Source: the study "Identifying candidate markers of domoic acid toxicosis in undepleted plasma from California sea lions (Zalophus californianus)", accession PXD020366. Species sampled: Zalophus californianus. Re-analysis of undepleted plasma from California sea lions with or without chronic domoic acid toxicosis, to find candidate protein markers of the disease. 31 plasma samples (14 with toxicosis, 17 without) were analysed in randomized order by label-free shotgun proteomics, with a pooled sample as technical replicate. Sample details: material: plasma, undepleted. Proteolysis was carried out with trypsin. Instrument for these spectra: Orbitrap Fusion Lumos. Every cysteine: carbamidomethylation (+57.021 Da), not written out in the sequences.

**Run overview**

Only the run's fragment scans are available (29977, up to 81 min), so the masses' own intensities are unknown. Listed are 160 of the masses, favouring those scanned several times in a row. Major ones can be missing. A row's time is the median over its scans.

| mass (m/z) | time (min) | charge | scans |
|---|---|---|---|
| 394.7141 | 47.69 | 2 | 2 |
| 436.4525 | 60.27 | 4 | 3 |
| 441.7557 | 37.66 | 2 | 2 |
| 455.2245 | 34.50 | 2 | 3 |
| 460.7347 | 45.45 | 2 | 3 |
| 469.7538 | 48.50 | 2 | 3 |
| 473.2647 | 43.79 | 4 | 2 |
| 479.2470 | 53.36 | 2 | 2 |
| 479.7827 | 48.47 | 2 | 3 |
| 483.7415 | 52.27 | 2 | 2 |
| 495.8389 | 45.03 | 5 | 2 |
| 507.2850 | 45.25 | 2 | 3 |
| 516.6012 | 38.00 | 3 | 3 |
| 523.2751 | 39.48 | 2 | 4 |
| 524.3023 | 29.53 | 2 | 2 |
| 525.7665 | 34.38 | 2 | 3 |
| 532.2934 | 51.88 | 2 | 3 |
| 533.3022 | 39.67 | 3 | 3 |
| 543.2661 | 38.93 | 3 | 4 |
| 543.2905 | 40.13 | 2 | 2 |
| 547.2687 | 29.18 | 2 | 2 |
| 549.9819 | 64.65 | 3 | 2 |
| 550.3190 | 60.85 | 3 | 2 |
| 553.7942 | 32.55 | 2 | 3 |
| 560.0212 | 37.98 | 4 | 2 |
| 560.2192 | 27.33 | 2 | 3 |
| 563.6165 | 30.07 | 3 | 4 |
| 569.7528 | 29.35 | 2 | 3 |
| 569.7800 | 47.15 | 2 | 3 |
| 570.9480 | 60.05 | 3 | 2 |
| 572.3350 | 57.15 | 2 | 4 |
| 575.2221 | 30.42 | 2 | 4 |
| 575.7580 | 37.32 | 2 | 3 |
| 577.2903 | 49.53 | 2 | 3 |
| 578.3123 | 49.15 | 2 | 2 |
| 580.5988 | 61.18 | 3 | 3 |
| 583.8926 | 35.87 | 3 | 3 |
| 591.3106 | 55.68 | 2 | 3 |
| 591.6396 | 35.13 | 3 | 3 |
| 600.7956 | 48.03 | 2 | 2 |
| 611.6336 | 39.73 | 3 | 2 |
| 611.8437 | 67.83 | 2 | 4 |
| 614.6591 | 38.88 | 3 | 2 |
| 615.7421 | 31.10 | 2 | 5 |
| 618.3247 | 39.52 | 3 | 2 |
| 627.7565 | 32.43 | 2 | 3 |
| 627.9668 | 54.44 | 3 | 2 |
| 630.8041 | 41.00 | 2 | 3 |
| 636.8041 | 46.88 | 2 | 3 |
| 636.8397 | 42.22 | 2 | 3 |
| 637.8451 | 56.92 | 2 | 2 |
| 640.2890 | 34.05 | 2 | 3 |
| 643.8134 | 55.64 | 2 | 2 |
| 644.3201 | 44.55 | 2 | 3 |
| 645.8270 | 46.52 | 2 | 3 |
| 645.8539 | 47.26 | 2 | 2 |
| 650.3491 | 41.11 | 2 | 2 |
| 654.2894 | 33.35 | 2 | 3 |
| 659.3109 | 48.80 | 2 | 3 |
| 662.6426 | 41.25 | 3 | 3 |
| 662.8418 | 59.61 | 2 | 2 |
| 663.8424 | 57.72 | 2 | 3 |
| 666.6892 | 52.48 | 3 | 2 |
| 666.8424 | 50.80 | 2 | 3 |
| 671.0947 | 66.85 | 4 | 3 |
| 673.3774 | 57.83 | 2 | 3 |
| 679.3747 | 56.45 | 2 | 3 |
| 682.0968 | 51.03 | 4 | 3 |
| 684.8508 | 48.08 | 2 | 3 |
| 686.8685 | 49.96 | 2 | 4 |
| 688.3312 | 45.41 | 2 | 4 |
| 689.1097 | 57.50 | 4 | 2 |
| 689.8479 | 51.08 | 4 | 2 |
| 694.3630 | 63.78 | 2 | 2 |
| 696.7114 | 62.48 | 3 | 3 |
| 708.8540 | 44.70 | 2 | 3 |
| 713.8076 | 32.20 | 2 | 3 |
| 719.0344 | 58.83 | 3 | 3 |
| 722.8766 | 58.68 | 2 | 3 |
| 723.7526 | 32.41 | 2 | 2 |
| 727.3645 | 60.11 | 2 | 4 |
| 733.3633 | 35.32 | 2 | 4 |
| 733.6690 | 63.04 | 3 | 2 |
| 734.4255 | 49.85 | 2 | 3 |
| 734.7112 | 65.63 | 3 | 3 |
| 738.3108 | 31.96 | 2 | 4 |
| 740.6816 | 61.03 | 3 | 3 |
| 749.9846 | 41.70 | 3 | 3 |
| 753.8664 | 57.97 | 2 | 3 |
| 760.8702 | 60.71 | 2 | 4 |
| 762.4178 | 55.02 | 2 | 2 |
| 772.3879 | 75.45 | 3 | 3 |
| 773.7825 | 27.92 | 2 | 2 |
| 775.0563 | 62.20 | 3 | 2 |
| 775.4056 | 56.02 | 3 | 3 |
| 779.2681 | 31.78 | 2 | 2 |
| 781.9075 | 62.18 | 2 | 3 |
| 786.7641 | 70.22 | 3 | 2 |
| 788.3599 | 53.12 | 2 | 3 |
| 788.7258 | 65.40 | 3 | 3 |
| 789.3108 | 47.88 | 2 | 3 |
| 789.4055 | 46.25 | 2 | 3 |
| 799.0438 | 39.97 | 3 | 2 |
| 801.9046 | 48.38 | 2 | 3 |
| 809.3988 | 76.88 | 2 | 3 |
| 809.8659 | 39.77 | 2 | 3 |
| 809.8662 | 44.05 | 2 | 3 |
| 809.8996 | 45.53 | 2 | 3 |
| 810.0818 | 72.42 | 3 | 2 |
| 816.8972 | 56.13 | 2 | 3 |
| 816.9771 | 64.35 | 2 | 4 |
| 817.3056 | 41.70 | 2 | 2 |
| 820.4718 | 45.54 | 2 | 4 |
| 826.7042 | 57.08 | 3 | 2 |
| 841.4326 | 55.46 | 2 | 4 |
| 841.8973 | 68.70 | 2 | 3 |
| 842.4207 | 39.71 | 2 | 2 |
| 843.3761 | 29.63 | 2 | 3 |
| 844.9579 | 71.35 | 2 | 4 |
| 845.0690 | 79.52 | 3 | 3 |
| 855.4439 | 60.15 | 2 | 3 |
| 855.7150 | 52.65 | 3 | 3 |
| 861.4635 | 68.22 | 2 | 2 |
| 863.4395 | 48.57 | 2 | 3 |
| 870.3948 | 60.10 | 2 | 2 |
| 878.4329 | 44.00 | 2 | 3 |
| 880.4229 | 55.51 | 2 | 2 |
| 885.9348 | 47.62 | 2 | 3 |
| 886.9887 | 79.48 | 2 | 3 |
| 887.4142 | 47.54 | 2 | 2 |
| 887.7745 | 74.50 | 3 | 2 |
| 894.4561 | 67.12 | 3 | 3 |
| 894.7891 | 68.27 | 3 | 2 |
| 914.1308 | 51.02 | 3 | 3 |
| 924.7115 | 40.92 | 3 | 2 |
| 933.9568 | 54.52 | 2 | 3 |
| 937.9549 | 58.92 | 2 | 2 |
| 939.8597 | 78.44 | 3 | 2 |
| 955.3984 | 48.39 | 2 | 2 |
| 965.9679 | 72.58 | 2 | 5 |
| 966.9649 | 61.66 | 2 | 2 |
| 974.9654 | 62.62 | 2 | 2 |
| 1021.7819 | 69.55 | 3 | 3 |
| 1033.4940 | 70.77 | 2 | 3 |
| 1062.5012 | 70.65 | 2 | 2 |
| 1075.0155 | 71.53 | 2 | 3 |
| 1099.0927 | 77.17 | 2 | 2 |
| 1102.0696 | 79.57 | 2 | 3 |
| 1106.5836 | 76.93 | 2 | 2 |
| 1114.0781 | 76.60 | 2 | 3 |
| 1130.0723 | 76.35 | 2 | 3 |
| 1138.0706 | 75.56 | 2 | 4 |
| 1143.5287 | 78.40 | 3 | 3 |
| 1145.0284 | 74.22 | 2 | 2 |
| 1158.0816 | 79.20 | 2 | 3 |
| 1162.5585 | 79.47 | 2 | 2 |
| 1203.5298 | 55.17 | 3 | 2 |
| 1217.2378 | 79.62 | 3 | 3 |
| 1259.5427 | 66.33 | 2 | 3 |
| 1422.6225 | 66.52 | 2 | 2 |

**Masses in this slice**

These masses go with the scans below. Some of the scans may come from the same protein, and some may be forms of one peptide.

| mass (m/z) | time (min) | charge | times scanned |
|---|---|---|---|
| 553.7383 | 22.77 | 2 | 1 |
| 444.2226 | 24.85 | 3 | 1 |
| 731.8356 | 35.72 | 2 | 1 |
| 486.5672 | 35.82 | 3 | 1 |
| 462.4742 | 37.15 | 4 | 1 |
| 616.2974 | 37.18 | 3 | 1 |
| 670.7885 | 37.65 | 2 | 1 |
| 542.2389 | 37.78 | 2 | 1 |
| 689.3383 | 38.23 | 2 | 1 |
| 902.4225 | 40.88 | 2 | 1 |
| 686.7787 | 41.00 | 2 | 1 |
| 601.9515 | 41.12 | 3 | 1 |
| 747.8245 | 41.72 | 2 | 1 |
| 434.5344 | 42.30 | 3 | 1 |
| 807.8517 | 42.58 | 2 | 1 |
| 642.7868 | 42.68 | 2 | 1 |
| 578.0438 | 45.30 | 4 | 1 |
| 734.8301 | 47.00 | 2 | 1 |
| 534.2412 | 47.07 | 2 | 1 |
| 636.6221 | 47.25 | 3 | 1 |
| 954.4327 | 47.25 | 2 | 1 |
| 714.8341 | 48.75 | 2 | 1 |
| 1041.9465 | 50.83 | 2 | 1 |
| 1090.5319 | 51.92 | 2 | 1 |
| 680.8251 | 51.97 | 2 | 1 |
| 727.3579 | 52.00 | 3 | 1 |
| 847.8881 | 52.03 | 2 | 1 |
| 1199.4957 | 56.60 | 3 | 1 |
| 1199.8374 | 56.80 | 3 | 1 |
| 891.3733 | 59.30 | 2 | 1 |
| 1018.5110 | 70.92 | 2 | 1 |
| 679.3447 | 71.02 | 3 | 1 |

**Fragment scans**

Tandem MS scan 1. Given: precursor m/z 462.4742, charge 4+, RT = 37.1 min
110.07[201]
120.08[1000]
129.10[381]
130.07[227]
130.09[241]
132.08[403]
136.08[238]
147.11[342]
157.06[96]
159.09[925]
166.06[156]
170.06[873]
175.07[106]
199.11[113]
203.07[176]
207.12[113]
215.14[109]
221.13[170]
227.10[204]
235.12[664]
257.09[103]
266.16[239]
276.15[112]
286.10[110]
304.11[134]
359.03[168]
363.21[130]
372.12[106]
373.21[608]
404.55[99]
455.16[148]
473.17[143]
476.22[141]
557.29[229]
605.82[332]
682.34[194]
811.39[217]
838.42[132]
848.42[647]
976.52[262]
Best match: WSDTFPHKPNYTPEK (prob. 0.99)
Explained peaks:
147.11: y1
276.15: y2
373.21: y3
848.42: y7
976.52: y8
557.29: y9^2
605.82: y10^2
129.10: y1-18
130.09: y1-17
175.07: internal SD-28
199.11: internal TP
203.07: internal SD
207.12: internal PH-28
227.10: internal PE
235.12: internal PH
266.16: internal HK
286.10: internal SDT-18
304.11: internal SDT
363.21: internal PHK
476.22: internal PNYT
110.07: imm H
120.08: imm F
136.08: imm Y
159.09: imm W

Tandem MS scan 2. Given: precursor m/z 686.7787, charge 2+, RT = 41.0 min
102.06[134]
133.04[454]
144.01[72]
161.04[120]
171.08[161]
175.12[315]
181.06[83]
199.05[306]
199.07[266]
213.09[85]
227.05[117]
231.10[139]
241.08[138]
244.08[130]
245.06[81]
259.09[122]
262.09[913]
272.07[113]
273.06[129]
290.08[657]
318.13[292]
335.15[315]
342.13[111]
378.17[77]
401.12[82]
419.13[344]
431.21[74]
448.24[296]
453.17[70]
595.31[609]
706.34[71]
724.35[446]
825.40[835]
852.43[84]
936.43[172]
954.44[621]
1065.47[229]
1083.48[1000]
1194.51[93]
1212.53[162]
Best match: CEEETEFICR (prob. 0.99)
Explained peaks:
175.12: y1
335.15: y2
448.24: y3
595.31: y4
724.35: y5
825.40: y6
954.44: y7
1083.48: y8
1212.53: y9
290.08: b2
419.13: b3
318.13: y2-17
431.21: y3-17
706.34: y5-18
936.43: y7-18
1065.47: y8-18
1194.51: y9-18
272.07: b2-18
401.12: b3-18
133.04: a1
262.09: a2
213.09: internal ET-18
231.10: internal ET
241.08: internal EE-18
259.09: internal EE
378.17: internal TEF
102.06: imm E

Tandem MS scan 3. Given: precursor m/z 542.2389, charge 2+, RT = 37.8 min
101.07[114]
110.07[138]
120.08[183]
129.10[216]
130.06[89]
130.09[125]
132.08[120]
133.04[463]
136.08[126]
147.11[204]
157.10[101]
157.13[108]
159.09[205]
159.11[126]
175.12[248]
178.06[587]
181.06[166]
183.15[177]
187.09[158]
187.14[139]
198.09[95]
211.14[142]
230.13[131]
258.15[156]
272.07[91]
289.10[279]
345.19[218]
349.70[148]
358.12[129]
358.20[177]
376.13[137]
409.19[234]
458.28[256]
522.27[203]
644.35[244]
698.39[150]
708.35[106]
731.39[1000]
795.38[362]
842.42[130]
Best match: CQSWLSM(+15.99)R (prob. 0.99)
Explained peaks:
175.12: y1
409.19: y3
522.27: y4
708.35: y5
795.38: y6
289.10: b2
376.13: b3
345.19: y3-64
458.28: y4-64
644.35: y5-64
731.39: y6-64
272.07: b2-17
358.12: b3-18
133.04: a1
101.07: imm Q
159.09: imm W

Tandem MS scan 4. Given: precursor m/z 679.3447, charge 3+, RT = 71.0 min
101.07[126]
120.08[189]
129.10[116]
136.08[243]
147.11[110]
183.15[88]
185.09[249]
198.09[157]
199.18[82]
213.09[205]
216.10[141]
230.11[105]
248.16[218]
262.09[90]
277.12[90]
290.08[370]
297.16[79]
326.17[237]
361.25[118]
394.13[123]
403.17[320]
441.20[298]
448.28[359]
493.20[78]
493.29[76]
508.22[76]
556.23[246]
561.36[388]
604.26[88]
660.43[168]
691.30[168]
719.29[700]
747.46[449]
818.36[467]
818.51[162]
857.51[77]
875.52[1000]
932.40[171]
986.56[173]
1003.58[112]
Best match: DPLDDYVNTQGASVLSLTK (prob. 0.99)
Explained peaks:
147.11: y1
248.16: y2
361.25: y3
448.28: y4
561.36: y5
660.43: y6
747.46: y7
818.51: y8
875.52: y9
1003.58: y10
213.09: b2
326.17: b3
441.20: b4
556.23: b5
719.29: b6
818.36: b7
932.40: b8
129.10: y1-18
857.51: y9-18
986.56: y10-17
493.29: y10-18^2
185.09: a2
691.30: a6
198.09: internal NT-18
216.10: internal NT
230.11: internal TQ
394.13: internal DDY
493.20: internal DDYV
604.26: internal PLDDY
101.07: imm Q
136.08: imm Y

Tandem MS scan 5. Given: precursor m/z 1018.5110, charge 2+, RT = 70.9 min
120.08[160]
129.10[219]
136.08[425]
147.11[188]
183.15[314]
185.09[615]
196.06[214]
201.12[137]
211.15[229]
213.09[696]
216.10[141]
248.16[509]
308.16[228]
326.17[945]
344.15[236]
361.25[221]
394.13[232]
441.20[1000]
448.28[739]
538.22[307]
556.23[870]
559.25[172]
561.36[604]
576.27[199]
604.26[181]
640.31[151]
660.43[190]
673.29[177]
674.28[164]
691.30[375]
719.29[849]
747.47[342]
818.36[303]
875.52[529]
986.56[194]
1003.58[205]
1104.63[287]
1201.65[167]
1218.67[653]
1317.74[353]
Same neutral mass as scan 4, in a different charge state and at about the same time. Shared peaks include that scan's y2, y3, y4, y5, y6, y7, y9 and y10.
Best match: DPLDDYVNTQGASVLSLTK (prob. 0.99)
Explained peaks:
147.11: y1
248.16: y2
361.25: y3
448.28: y4
561.36: y5
660.43: y6
747.47: y7
875.52: y9
1003.58: y10
1104.63: y11
1218.67: y12
1317.74: y13
213.09: b2
326.17: b3
441.20: b4
556.23: b5
719.29: b6
818.36: b7
129.10: y1-18
986.56: y10-17
1201.65: y12-17
308.16: b3-18
538.22: b5-18
185.09: a2
691.30: a6
183.15: internal PL-28
201.12: internal LS
211.15: internal PL
216.10: internal NT
394.13: internal DDY
604.26: internal PLDDY
136.08: imm Y

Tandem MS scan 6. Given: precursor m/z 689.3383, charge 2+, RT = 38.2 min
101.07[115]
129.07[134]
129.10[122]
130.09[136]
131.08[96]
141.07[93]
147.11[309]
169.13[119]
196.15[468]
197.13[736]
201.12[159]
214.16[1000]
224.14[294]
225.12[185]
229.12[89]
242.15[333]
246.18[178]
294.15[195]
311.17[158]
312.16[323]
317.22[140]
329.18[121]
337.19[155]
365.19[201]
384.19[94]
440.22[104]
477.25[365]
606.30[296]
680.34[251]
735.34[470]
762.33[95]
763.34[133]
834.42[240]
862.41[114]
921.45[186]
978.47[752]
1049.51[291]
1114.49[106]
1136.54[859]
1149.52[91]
Best match: QLSAGSVEECAVK (prob. 0.99)
Explained peaks:
147.11: y1
246.18: y2
317.22: y3
477.25: y4
606.30: y5
735.34: y6
834.42: y7
921.45: y8
978.47: y9
1049.51: y10
1136.54: y11
242.15: b2
329.18: b3
129.10: y1-18
130.09: y1-17
224.14: b2-18
225.12: b2-17
311.17: b3-18
312.16: b3-17
440.22: b5-17
1114.49: b11-18
101.07: a1
214.16: a2
680.34: p-18^2
129.07: internal AG
201.12: internal LS
229.12: internal VE

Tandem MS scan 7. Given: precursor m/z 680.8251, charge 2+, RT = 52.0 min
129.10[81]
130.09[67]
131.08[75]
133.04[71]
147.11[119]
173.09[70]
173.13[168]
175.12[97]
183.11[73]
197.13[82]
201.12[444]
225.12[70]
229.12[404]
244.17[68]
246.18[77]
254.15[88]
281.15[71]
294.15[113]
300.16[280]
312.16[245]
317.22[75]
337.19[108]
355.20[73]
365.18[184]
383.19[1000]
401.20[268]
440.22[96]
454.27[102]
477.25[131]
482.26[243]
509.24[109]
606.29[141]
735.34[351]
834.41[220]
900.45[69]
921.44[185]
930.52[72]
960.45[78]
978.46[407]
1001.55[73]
Relative to scan 6, the neutral mass is about 17.03 Da lighter. Recurring here: that scan's y2, y3, y4, y5, y6, y7, y8 and y9. Moved by the same mass: that scan's b2 to 225.12, b3 to 312.16.
Best match: (-17.03)-QLSAGSVEECAVK (prob. 0.99)
Explained peaks:
147.11: y1
246.18: y2
317.22: y3
477.25: y4
606.29: y5
735.34: y6
834.41: y7
921.44: y8
978.46: y9
225.12: b2
312.16: b3
383.19: b4
440.22: b5
129.10: y1-18
130.09: y1-17
960.45: y9-18
294.15: b3-18
365.18: b4-18
509.24: b6-18
197.13: a2
355.20: a4
173.13: internal LS-28
183.11: internal LS-18
201.12: internal LS
229.12: internal VE
133.04: imm C(cam)

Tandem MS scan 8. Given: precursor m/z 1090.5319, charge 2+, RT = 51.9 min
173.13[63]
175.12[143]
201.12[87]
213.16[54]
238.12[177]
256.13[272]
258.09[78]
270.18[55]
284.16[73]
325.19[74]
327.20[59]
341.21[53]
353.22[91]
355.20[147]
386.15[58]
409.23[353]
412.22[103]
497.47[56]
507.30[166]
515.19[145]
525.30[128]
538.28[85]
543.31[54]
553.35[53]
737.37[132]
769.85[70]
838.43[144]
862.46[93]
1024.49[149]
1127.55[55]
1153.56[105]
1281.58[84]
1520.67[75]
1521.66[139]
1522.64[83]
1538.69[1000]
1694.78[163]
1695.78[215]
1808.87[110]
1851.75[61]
Best match: ATTVLGVPCQEWTAQEPHR (prob. 0.99)
Explained peaks:
175.12: y1
409.23: y3
538.28: y4
737.37: y6
838.43: y7
1024.49: y8
1153.56: y9
1281.58: y10
1538.69: y12
769.85: y12^2
1694.78: y14
543.31: b6
1520.67: y12-18
1521.66: y12-17
256.13: b3-18
355.20: b4-18
525.30: b6-18
173.13: internal TV-28
201.12: internal TV
213.16: internal VL
258.09: internal PC
270.18: internal VLG
386.15: internal PCQ
515.19: internal PCQE
1695.78: y14 isotope

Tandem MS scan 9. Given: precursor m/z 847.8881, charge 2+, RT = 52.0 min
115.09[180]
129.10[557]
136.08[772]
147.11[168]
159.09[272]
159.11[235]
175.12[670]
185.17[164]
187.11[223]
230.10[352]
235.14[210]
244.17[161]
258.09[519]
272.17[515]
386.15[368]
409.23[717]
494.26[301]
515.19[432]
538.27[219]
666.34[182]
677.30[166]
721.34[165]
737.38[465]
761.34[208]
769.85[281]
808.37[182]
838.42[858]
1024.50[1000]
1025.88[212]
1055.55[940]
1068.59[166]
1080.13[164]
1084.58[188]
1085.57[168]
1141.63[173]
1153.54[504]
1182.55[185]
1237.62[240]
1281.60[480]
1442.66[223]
Against scan 8, this peptide measures about 485.29 Da lighter. Recurring here: scan 8's y3, y4, y6, y7, y8, y9, y10 and y12^2.
Best match: GVPCQEWTAQEPHR (prob. 0.99)
Explained peaks:
175.12: y1
409.23: y3
538.27: y4
666.34: y5
737.38: y6
838.42: y7
1024.50: y8
1153.54: y9
1281.60: y10
769.85: y12^2
761.34: y12-17^2
129.10: a2
230.10: internal PC-28
258.09: internal PC
386.15: internal PCQ
515.19: internal PCQE
159.09: imm W

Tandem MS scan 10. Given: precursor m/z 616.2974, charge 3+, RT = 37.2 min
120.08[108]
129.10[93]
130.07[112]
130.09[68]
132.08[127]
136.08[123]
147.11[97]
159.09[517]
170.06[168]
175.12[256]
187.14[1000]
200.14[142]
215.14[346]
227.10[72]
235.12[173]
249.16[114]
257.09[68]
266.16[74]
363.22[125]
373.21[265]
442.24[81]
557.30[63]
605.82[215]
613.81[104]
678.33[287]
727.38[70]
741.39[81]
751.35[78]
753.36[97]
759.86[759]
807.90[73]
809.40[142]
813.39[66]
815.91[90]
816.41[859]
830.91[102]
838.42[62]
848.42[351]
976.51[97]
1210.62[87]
The same neutral mass as scan 1, in a different charge state and at about the same time. Shared peaks include that scan's y1, y3, y7, y8, y9^2 and y10^2.
Best match: WSDTFPHKPNYTPEK (prob. 0.99)
Explained peaks:
147.11: y1
373.21: y3
848.42: y7
976.51: y8
557.30: y9^2
1210.62: y10
605.82: y10^2
830.91: y14^2
129.10: y1-18
130.09: y1-17
363.22: internal PHK
120.08: imm F
136.08: imm Y
159.09: imm W

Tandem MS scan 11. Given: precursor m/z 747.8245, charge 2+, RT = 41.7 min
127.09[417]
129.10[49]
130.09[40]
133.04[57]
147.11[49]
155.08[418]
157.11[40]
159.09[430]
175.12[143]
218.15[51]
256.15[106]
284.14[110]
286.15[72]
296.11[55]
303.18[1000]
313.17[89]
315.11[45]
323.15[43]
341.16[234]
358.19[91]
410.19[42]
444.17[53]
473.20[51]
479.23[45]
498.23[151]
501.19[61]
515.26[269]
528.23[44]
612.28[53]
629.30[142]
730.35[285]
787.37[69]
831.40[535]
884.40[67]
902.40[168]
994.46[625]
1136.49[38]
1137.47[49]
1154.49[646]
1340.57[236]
Best match: GPWCYTTNPDQR (prob. 0.99)
Explained peaks:
175.12: y1
303.18: y2
515.26: y4
629.30: y5
730.35: y6
831.40: y7
994.46: y8
1154.49: y9
1340.57: y10
155.08: b2
341.16: b3
501.19: b4
157.11: y1-18
286.15: y2-17
498.23: y4-17
612.28: y5-17
1136.49: y9-18
1137.47: y9-17
323.15: b3-18
127.09: a2
313.17: a3
473.20: a4
256.15: internal PW-28
284.14: internal PW
444.17: internal PWC
133.04: imm C(cam)
159.09: imm W

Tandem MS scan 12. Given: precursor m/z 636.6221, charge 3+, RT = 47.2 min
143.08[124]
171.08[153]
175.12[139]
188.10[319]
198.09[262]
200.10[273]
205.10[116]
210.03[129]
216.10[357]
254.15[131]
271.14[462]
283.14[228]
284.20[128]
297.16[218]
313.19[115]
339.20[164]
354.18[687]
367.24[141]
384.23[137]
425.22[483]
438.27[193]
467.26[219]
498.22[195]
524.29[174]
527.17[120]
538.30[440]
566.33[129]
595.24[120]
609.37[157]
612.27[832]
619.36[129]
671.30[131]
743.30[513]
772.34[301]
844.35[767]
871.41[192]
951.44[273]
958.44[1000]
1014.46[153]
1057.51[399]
Best match: TPEHFPNAGLTMNYCR (prob. 0.90)
Explained peaks:
175.12: y1
498.22: y3
743.30: y5
844.35: y6
1014.46: y8
951.44: b9
595.24: y4-17
283.14: internal PNA

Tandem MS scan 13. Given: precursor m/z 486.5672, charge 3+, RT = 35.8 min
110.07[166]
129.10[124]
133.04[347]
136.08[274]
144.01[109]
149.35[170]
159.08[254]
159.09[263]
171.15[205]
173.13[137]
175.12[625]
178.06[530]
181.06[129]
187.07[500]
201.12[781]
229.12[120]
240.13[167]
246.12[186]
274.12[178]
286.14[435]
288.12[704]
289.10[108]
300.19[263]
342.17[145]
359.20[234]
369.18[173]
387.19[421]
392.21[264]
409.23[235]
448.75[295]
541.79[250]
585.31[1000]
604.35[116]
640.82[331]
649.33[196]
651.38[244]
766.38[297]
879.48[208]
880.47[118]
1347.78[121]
Best match: CQSWLSMRPHR (prob. 0.99)
Explained peaks:
175.12: y1
409.23: y3
392.21: y6^2
448.75: y7^2
541.79: y8^2
585.31: y9^2
649.33: y10^2
289.10: b2
766.38: y6-17
640.82: y10-17^2
133.04: a1
173.13: internal LS-28
201.12: internal LS
246.12: internal SW-28
274.12: internal SW
110.07: imm H
159.09: imm W

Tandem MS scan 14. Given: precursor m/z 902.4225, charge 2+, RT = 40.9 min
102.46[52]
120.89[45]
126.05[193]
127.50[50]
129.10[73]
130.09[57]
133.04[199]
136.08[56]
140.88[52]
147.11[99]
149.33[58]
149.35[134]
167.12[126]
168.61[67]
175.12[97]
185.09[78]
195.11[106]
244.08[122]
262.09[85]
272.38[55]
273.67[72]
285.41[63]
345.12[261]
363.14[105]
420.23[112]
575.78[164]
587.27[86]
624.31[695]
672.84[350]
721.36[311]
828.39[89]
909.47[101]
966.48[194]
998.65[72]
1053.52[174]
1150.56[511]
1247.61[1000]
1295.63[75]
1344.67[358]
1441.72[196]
Best match: CTTPPPPSGPTYQCLK (prob. 0.99)
Explained peaks:
147.11: y1
420.23: y3
909.47: y7
966.48: y8
1053.52: y9
1150.56: y10
575.78: y10^2
1247.61: y11
624.31: y11^2
1344.67: y12
672.84: y12^2
1441.72: y13
721.36: y13^2
262.09: b2
363.14: b3
129.10: y1-18
130.09: y1-17
244.08: b2-18
345.12: b3-18
133.04: a1
167.12: internal PP-28
185.09: internal PS
195.11: internal PP
136.08: imm Y

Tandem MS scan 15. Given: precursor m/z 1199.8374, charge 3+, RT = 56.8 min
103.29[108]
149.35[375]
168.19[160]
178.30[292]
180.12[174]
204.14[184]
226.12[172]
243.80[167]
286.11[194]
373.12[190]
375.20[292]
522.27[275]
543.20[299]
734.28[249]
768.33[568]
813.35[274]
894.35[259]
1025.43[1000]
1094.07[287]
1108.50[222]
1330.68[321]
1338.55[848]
Best match: CLDTEESGTNSPTVPQGPSGEDPSEPDCMFGNGK picked at isotope +1 (prob. 0.55)
Explained peaks:
204.14: y2
375.20: y4
522.27: y5
813.35: y7
1025.43: y9
1338.55: y12
226.12: internal PQ
373.12: internal PDC

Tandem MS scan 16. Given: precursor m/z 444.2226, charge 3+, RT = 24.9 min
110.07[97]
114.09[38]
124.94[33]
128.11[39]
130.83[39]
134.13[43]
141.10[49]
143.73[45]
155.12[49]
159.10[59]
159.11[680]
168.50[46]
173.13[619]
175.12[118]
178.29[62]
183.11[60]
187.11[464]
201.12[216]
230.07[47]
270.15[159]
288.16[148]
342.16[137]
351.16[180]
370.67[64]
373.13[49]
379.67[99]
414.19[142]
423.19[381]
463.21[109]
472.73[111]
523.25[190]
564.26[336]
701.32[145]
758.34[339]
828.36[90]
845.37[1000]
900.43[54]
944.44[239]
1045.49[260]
Best match: VSVTVSGHTCQR (prob. 0.99)
Explained peaks:
175.12: y1
463.21: y3
564.26: y4
701.32: y5
351.16: y5^2
758.34: y6
379.67: y6^2
845.37: y7
423.19: y7^2
944.44: y8
472.73: y8^2
1045.49: y9
523.25: y9^2
187.11: b2
342.16: y5-18^2
370.67: y6-18^2
414.19: y7-18^2
159.11: a2
173.13: internal VT-28
183.11: internal VT-18
201.12: internal VT
270.15: internal SVT-18
288.16: internal SVT
110.07: imm H

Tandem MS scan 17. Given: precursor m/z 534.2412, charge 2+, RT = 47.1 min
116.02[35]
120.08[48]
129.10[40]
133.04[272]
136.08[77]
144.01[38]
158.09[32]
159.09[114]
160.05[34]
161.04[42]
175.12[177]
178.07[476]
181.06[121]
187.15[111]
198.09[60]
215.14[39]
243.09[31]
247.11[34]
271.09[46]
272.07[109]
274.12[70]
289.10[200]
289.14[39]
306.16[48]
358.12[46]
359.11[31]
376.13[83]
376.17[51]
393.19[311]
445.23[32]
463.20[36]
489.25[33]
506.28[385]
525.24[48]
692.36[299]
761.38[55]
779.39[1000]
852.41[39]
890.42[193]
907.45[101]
Relative to scan 3, the neutral mass is about 16.00 Da lighter. Shared peaks include that scan's b2, b3 and y1. Shifted by that mass: that scan's y3 to 393.19, y4 to 506.28, y5 to 692.36, y6 to 779.39.
Best match: CQSWLSMR (prob. 0.99)
Explained peaks:
175.12: y1
306.16: y2
393.19: y3
506.28: y4
692.36: y5
779.39: y6
907.45: y7
289.10: b2
376.13: b3
158.09: y1-17
289.14: y2-17
376.17: y3-17
489.25: y4-17
761.38: y6-18
890.42: y7-17
445.23: y7-18^2
271.09: b2-18
272.07: b2-17
358.12: b3-18
359.11: b3-17
133.04: a1
525.24: p-18^2
274.12: internal SW
159.09: imm W

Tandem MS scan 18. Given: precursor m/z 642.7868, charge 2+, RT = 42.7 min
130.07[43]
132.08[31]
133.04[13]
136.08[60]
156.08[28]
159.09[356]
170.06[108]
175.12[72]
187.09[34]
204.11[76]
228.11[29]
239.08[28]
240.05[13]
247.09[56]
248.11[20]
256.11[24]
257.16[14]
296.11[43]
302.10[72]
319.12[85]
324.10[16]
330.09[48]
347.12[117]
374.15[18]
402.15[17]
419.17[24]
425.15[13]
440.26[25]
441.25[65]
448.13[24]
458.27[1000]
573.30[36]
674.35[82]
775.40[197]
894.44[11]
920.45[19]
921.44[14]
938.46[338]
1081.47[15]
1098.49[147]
Best match: WCYTTDPSVR (prob. 0.99)
Explained peaks:
175.12: y1
458.27: y4
573.30: y5
674.35: y6
775.40: y7
938.46: y8
1098.49: y9
347.12: b2
257.16: y2-17
440.26: y4-18
441.25: y4-17
920.45: y8-18
921.44: y8-17
1081.47: y9-17
319.12: a2
296.11: internal CY-28
324.10: internal CY
425.15: internal CYT
133.04: imm C(cam)
136.08: imm Y
159.09: imm W

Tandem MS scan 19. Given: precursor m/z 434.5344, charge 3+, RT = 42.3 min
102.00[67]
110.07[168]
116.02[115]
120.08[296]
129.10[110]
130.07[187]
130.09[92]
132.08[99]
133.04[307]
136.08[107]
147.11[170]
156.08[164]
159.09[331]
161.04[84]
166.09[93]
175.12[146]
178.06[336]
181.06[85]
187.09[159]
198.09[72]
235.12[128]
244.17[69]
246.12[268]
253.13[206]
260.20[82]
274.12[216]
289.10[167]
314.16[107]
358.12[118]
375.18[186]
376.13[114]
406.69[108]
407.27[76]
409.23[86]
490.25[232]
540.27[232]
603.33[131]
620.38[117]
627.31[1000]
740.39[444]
Compared with scan 13, this peptide measures about 156.10 Da lighter. Shared peaks include scan 13's b2. Moved by the same mass, divided by the ion's charge: that scan's y3 to 253.13 (y2 here), y6^2 to 314.16 (y5^2 here).
Best match: CQSWLSMRPH (prob. 0.99)
Explained peaks:
156.08: y1
253.13: y2
409.23: y3
540.27: y4
627.31: y5
314.16: y5^2
740.39: y6
289.10: b2
376.13: b3
235.12: y2-18
358.12: b3-18
133.04: a1
246.12: internal SW-28
274.12: internal SW
375.18: internal SMR
110.07: imm H
159.09: imm W

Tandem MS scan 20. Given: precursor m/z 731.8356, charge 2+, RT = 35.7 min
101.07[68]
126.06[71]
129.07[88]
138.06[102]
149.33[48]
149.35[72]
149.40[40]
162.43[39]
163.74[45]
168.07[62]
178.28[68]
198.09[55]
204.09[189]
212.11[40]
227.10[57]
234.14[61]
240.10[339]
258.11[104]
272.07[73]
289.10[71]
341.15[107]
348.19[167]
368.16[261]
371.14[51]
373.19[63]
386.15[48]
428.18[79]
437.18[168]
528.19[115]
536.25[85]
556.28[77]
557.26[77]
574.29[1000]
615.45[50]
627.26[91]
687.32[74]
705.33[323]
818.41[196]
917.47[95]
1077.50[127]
Best match: EQQCVIMPENSK (prob. 0.99)
Explained peaks:
234.14: y2
348.19: y3
574.29: y5
705.33: y6
818.41: y7
917.47: y8
1077.50: y9
258.11: b2
556.28: y5-18
557.26: y5-17
687.32: y6-18
240.10: b2-18
368.16: b3-18
528.19: b4-18
627.26: b5-18
227.10: internal PE
289.10: internal QC
341.15: internal PEN
428.18: internal PENS
101.07: imm Q

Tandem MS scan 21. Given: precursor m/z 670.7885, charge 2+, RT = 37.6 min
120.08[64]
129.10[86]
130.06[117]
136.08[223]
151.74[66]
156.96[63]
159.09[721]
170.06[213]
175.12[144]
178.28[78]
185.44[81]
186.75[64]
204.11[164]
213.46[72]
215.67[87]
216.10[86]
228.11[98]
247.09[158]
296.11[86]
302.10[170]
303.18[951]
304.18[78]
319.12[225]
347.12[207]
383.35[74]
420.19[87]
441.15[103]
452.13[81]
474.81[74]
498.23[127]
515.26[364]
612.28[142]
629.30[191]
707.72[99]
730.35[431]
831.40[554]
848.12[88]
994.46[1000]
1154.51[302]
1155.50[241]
Compared with scan 11, this peptide measures about 154.07 Da lighter. Shared peaks include scan 11's y1, y2, y4, y5, y6, y7 and y8. Moved by the same mass: scan 11's b4 to 347.12 (b2 here).
Best match: WCYTTNPDQR (prob. 0.99)
Explained peaks:
175.12: y1
303.18: y2
515.26: y4
629.30: y5
730.35: y6
831.40: y7
994.46: y8
347.12: b2
498.23: y4-17
612.28: y5-17
319.12: a2
216.10: internal TN
136.08: imm Y
159.09: imm W

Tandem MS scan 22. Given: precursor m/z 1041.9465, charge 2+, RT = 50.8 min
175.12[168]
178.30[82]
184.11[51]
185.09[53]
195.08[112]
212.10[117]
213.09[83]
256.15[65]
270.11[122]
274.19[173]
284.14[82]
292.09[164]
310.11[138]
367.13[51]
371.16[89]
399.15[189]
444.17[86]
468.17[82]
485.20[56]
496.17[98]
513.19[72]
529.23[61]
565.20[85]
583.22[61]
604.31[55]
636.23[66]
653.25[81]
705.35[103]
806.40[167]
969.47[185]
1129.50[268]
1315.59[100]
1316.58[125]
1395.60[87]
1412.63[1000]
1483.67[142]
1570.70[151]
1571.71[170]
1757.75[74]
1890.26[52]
Best match: NPDGESAPWCYTTNSEVR (prob. 0.99)
Explained peaks:
175.12: y1
274.19: y2
604.31: y5
705.35: y6
806.40: y7
969.47: y8
1129.50: y9
1412.63: y11
1483.67: y12
1570.70: y13
212.10: b2
513.19: b5
1395.60: y11-17
195.08: b2-17
310.11: b3-17
367.13: b4-17
496.17: b5-17
653.25: b7-18
184.11: a2
485.20: a5
185.09: internal PD-28
213.09: internal PD
256.15: internal PW-28
270.11: internal PDG
284.14: internal PW
399.15: internal PDGE
444.17: internal PWC
1571.71: y13 isotope

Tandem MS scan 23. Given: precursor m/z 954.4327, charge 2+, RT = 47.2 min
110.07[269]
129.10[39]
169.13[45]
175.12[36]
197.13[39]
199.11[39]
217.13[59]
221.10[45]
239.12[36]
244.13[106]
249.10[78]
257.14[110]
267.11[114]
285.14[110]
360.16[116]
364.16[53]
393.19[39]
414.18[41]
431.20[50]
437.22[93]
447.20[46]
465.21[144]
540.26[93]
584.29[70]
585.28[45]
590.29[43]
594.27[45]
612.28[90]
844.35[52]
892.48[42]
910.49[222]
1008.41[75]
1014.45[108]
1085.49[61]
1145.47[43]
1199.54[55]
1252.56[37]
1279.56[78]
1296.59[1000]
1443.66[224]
The same neutral mass as scan 12, at another charge and at about the same time. The peaks in common include that scan's y1, y6 and y8.
Best match: TPEHFPNAGLTMNYCR (prob. 0.99)
Explained peaks:
175.12: y1
844.35: y6
1014.45: y8
1085.49: y9
1199.54: y10
1443.66: y12
199.11: b2
465.21: b4
612.28: b5
447.20: b4-18
594.27: b5-18
437.22: a4
584.29: a5
239.12: internal EH-28
249.10: internal EH-18
257.14: internal HF-28
267.11: internal EH
285.14: internal HF
364.16: internal PEH
414.18: internal EHF
110.07: imm H

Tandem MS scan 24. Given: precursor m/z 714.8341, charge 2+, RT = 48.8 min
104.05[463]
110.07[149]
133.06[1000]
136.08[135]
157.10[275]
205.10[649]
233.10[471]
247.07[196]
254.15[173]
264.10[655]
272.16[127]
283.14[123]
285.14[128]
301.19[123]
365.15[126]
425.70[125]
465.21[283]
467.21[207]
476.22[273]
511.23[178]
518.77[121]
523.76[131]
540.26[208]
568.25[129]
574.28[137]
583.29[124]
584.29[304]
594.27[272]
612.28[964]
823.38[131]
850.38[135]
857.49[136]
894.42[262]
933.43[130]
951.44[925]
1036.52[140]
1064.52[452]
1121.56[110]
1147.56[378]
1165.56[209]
Against scan 12, this peptide measures about 479.19 Da lighter. Shared peaks include scan 12's b9. Moved by the same mass: scan 12's y5 to 264.10 (y2 here), y6 to 365.15 (y3 here).
Best match: TPEHFPNAGLTMN (prob. 0.99)
Explained peaks:
133.06: y1
264.10: y2
365.15: y3
465.21: b4
612.28: b5
823.38: b7
894.42: b8
951.44: b9
476.22: b9^2
1064.52: b10
1165.56: b11
583.29: b11^2
247.07: y2-17
594.27: b5-18
933.43: b9-18
467.21: b9-18^2
523.76: b10-18^2
1147.56: b11-18
574.28: b11-18^2
584.29: a5
1036.52: a10
205.10: internal TM-28
233.10: internal TM
254.15: internal GLT-18
272.16: internal GLT
283.14: internal PNA
285.14: internal HF
511.23: internal PEHF
104.05: imm M
110.07: imm H

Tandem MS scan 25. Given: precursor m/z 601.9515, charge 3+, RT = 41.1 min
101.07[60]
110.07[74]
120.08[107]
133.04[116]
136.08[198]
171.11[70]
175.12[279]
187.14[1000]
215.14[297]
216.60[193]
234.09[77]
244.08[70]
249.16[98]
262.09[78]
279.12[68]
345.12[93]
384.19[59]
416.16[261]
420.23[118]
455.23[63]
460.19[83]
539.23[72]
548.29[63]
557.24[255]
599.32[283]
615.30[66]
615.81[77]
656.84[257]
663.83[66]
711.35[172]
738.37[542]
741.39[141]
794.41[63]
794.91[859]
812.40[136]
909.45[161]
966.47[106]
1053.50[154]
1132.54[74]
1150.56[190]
Same neutral mass as scan 14, in a different charge state and at about the same time. The peaks in common include that scan's b2, y3, y7, y8, y9 and y10.
Best match: CTTPPPPSGPTYQCLK (prob. 0.99)
Explained peaks:
420.23: y3
548.29: y4
711.35: y5
812.40: y6
909.45: y7
455.23: y7^2
966.47: y8
1053.50: y9
1150.56: y10
262.09: b2
460.19: b4
557.24: b5
1132.54: y10-18
615.30: y11-18^2
663.83: y12-18^2
244.08: b2-18
345.12: b3-18
539.23: b5-18
133.04: a1
234.09: a2
101.07: imm Q
136.08: imm Y
615.81: y11-18^2 isotope

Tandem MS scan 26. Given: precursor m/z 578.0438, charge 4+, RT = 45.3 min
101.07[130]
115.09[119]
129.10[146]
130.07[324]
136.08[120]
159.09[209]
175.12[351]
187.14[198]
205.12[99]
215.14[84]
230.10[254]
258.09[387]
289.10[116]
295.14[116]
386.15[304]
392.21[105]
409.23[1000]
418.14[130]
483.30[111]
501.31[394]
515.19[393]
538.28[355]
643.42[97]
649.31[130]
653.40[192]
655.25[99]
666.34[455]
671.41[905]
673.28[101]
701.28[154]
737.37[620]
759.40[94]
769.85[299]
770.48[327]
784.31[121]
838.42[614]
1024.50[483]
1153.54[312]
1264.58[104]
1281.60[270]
Best match: KATTVLGVPCQEWTAQEPHR picked at isotope +1 (prob. 0.99)
Explained peaks:
175.12: y1
409.23: y3
205.12: y3^2
538.28: y4
666.34: y5
737.37: y6
838.42: y7
1024.50: y8
1153.54: y9
1281.60: y10
769.85: y12^2
501.31: b5
671.41: b7
770.48: b8
392.21: y3-17
649.31: y5-17
1264.58: y10-17
483.30: b5-18
653.40: b7-18
643.42: a7
230.10: internal PC-28
258.09: internal PC
289.10: internal CQ
386.15: internal PCQ
418.14: internal CQE
515.19: internal PCQE
701.28: internal PCQEW
101.07: imm Q
159.09: imm W

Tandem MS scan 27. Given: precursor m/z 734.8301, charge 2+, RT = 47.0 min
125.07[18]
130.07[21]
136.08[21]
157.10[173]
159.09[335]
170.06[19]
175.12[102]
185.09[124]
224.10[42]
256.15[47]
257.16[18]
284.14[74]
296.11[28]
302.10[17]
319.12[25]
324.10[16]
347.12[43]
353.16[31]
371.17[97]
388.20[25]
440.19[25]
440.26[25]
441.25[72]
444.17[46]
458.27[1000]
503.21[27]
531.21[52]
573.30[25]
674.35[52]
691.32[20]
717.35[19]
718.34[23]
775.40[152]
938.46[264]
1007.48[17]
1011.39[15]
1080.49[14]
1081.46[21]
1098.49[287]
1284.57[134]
Compared with scan 18, this peptide measures about 184.09 Da heavier. Recurring here: that scan's y1, y4, y5, y6, y7, y8 and y9. Shifted by that mass: that scan's b2 to 531.21 (b4 here).
Best match: SPWCYTTDPSVR (prob. 0.99)
Explained peaks:
175.12: y1
458.27: y4
573.30: y5
674.35: y6
775.40: y7
388.20: y7^2
938.46: y8
1098.49: y9
1284.57: y10
691.32: y11^2
185.09: b2
371.17: b3
531.21: b4
1011.39: b8
257.16: y2-17
440.26: y4-18
441.25: y4-17
1080.49: y9-18
1081.46: y9-17
353.16: b3-18
157.10: a2
503.21: a4
256.15: internal PW-28
284.14: internal PW
296.11: internal CY-28
319.12: internal WC-28
324.10: internal CY
347.12: internal WC
444.17: internal PWC
136.08: imm Y
159.09: imm W

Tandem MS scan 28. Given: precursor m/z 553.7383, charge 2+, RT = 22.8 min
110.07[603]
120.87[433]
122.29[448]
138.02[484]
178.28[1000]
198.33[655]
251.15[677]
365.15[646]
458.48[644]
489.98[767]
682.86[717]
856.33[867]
Best match: HLDENYCR (prob. 0.60)
Explained peaks:
856.33: y6
251.15: b2
110.07: imm H

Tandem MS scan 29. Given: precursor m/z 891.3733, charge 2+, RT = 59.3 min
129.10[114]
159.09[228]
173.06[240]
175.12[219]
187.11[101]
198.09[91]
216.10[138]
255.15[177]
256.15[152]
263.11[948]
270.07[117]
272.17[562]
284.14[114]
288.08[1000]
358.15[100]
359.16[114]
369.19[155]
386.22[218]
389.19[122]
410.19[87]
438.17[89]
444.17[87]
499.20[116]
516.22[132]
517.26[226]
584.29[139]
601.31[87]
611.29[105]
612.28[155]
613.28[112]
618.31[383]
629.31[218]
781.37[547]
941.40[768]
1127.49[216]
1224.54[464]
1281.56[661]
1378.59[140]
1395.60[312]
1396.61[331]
Best match: DGDVNGPWCYTMNPR (prob. 0.99)
Explained peaks:
175.12: y1
272.17: y2
386.22: y3
517.26: y4
618.31: y5
781.37: y6
941.40: y7
1127.49: y8
1224.54: y9
1281.56: y10
1395.60: y11
173.06: b2
288.08: b3
255.15: y2-17
369.19: y3-17
1378.59: y11-17
270.07: b3-18
256.15: internal PW-28
284.14: internal PW
444.17: internal PWC
159.09: imm W
1396.61: y11 isotope

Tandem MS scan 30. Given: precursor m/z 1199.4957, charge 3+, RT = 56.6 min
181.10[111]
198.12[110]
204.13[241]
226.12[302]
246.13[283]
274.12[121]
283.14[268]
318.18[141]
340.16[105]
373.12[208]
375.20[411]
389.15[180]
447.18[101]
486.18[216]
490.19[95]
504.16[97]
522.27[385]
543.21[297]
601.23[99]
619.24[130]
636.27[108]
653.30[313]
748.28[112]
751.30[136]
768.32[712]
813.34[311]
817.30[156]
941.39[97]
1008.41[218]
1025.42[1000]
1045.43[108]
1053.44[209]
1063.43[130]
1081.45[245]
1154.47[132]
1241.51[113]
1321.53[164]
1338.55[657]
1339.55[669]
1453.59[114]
Best match: CLDTEESGTNSPTVPQGPSGEDPSEPDCMFGNGK (prob. 0.99)
Explained peaks:
204.13: y2
318.18: y3
375.20: y4
522.27: y5
813.34: y7
1025.42: y9
1154.47: y10
1241.51: y11
1338.55: y12
1453.59: y13
1053.44: y20^2
274.12: b2
389.15: b3
490.19: b4
619.24: b5
748.28: b6
1008.41: y9-17
1321.53: y12-17
601.23: b5-18
817.30: b7-18
246.13: a2
198.12: internal PQ-28
226.12: internal PQ
283.14: internal PQG
373.12: internal PDC
486.18: internal PSGED
504.16: internal PDCM
1339.55: y12 isotope

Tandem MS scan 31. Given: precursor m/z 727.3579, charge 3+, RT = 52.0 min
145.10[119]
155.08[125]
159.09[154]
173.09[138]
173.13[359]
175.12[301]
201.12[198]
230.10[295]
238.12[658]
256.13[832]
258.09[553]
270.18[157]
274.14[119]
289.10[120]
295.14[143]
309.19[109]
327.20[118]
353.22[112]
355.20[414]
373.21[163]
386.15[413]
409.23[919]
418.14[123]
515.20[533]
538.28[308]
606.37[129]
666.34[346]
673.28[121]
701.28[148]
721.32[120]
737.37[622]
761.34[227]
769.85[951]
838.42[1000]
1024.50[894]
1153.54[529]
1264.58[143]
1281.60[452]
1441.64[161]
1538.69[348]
Same neutral mass as scan 8, at another charge and at about the same time. The peaks in common include that scan's y4, y6, y7, y8, y9, y10, y12 and y12^2.
Best match: ATTVLGVPCQEWTAQEPHR (prob. 0.99)
Explained peaks:
175.12: y1
409.23: y3
538.28: y4
666.34: y5
737.37: y6
838.42: y7
1024.50: y8
1153.54: y9
1281.60: y10
1441.64: y11
721.32: y11^2
1538.69: y12
769.85: y12^2
173.09: b2
274.14: b3
373.21: b4
1264.58: y10-17
761.34: y12-17^2
155.08: b2-18
256.13: b3-18
355.20: b4-18
145.10: a2
173.13: internal TV-28
201.12: internal TV
230.10: internal PC-28
258.09: internal PC
270.18: internal VLG
289.10: internal CQ
386.15: internal PCQ
418.14: internal CQE
515.20: internal PCQE
701.28: internal PCQEW
159.09: imm W

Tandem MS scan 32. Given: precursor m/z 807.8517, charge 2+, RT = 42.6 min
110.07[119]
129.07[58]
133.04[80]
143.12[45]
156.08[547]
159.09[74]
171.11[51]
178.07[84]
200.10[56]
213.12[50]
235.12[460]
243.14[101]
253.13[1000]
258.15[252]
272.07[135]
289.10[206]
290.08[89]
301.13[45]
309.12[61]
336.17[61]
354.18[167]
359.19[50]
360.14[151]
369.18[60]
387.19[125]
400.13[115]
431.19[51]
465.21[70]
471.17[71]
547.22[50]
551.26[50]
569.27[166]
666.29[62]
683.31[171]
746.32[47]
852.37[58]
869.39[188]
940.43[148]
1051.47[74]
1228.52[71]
Best match: SGLECQAWNSQTPH (prob. 0.99)
Explained peaks:
156.08: y1
253.13: y2
354.18: y3
569.27: y5
683.31: y6
869.39: y7
940.43: y8
1228.52: y10
258.15: b3
387.19: b4
547.22: b5
746.32: b7
235.12: y2-18
336.17: y3-18
465.21: y4-17
551.26: y5-18
666.29: y6-17
852.37: y7-17
1051.47: y9-17
369.18: b4-18
359.19: a4
143.12: internal GL-28
171.11: internal GL
200.10: internal QA
243.14: internal LE
272.07: internal EC-18
289.10: internal CQ
290.08: internal EC
301.13: internal WN
360.14: internal CQA
431.19: internal NSQT
110.07: imm H
133.04: imm C(cam)
159.09: imm W

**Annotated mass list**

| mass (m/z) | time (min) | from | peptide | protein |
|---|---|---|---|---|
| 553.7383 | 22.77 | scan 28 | HLDENYCR (uncertain) | PLG, if the peptide is right |
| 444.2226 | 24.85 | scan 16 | VSVTVSGHTCQR | PLG |
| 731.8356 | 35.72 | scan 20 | EQQCVIMPENSK | PLG |
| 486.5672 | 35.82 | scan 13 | CQSWLSMRPHR | PLG |
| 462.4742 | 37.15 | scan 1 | WSDTFPHKPNYTPEK | PLG |
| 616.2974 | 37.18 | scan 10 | WSDTFPHKPNYTPEK | PLG |
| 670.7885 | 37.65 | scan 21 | WCYTTNPDQR | PLG |
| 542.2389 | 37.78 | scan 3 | CQSWLSM(+15.99)R | PLG |
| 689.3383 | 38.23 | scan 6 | QLSAGSVEECAVK | PLG |
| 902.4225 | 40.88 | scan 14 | CTTPPPPSGPTYQCLK | PLG |
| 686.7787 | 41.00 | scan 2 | CEEETEFICR | PLG |
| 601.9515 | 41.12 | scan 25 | CTTPPPPSGPTYQCLK | PLG |
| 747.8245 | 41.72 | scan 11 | GPWCYTTNPDQR | PLG |
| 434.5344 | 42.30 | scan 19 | CQSWLSMRPH | PLG |
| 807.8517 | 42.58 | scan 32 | SGLECQAWNSQTPH | PLG |
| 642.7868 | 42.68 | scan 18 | WCYTTDPSVR | PLG |
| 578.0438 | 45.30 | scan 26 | KATTVLGVPCQEWTAQEPHR picked at isotope +1 | PLG |
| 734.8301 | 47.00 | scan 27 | SPWCYTTDPSVR | PLG |
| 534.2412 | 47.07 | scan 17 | CQSWLSMR | PLG |
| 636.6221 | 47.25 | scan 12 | TPEHFPNAGLTMNYCR | PLG |
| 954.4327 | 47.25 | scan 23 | TPEHFPNAGLTMNYCR | PLG |
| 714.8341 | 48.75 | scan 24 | TPEHFPNAGLTMN | PLG |
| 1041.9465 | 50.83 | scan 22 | NPDGESAPWCYTTNSEVR | PLG |
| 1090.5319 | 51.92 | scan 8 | ATTVLGVPCQEWTAQEPHR | PLG |
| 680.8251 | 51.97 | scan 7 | (-17.03)-QLSAGSVEECAVK | PLG |
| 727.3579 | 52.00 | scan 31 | ATTVLGVPCQEWTAQEPHR | PLG |
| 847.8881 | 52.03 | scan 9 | GVPCQEWTAQEPHR | PLG |
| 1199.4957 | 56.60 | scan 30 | CLDTEESGTNSPTVPQGPSGEDPSEPDCMFGNGK | PLG |
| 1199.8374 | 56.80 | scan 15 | CLDTEESGTNSPTVPQGPSGEDPSEPDCMFGNGK picked at isotope +1 (uncertain) | PLG, if the peptide is right |
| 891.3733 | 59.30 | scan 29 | DGDVNGPWCYTMNPR | PLG |
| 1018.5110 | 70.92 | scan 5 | DPLDDYVNTQGASVLSLTK | PLG |
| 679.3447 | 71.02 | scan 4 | DPLDDYVNTQGASVLSLTK | PLG |

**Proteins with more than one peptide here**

- Scans 1, 2, 3, 4, 5, 6, 7, 8, 9, 10, 11, 12, 13, 14, 16, 17, 18, 19, 20, 21, 22, 23, 24, 25, 26, 27, 29, 30, 31 and 32: 23 peptides of Plasminogen (PLG, A0A6J2DWR4). These scans cover residues 20-38, 40-62, 70-81, 127-141, 161-172, 202-215, 262-277, 287-298, 326-343, 400-410, 414-429, 436-447, 456-489, 495-514 and 537-551 of its 812 residues. Scans 15 and 28 may belong here too.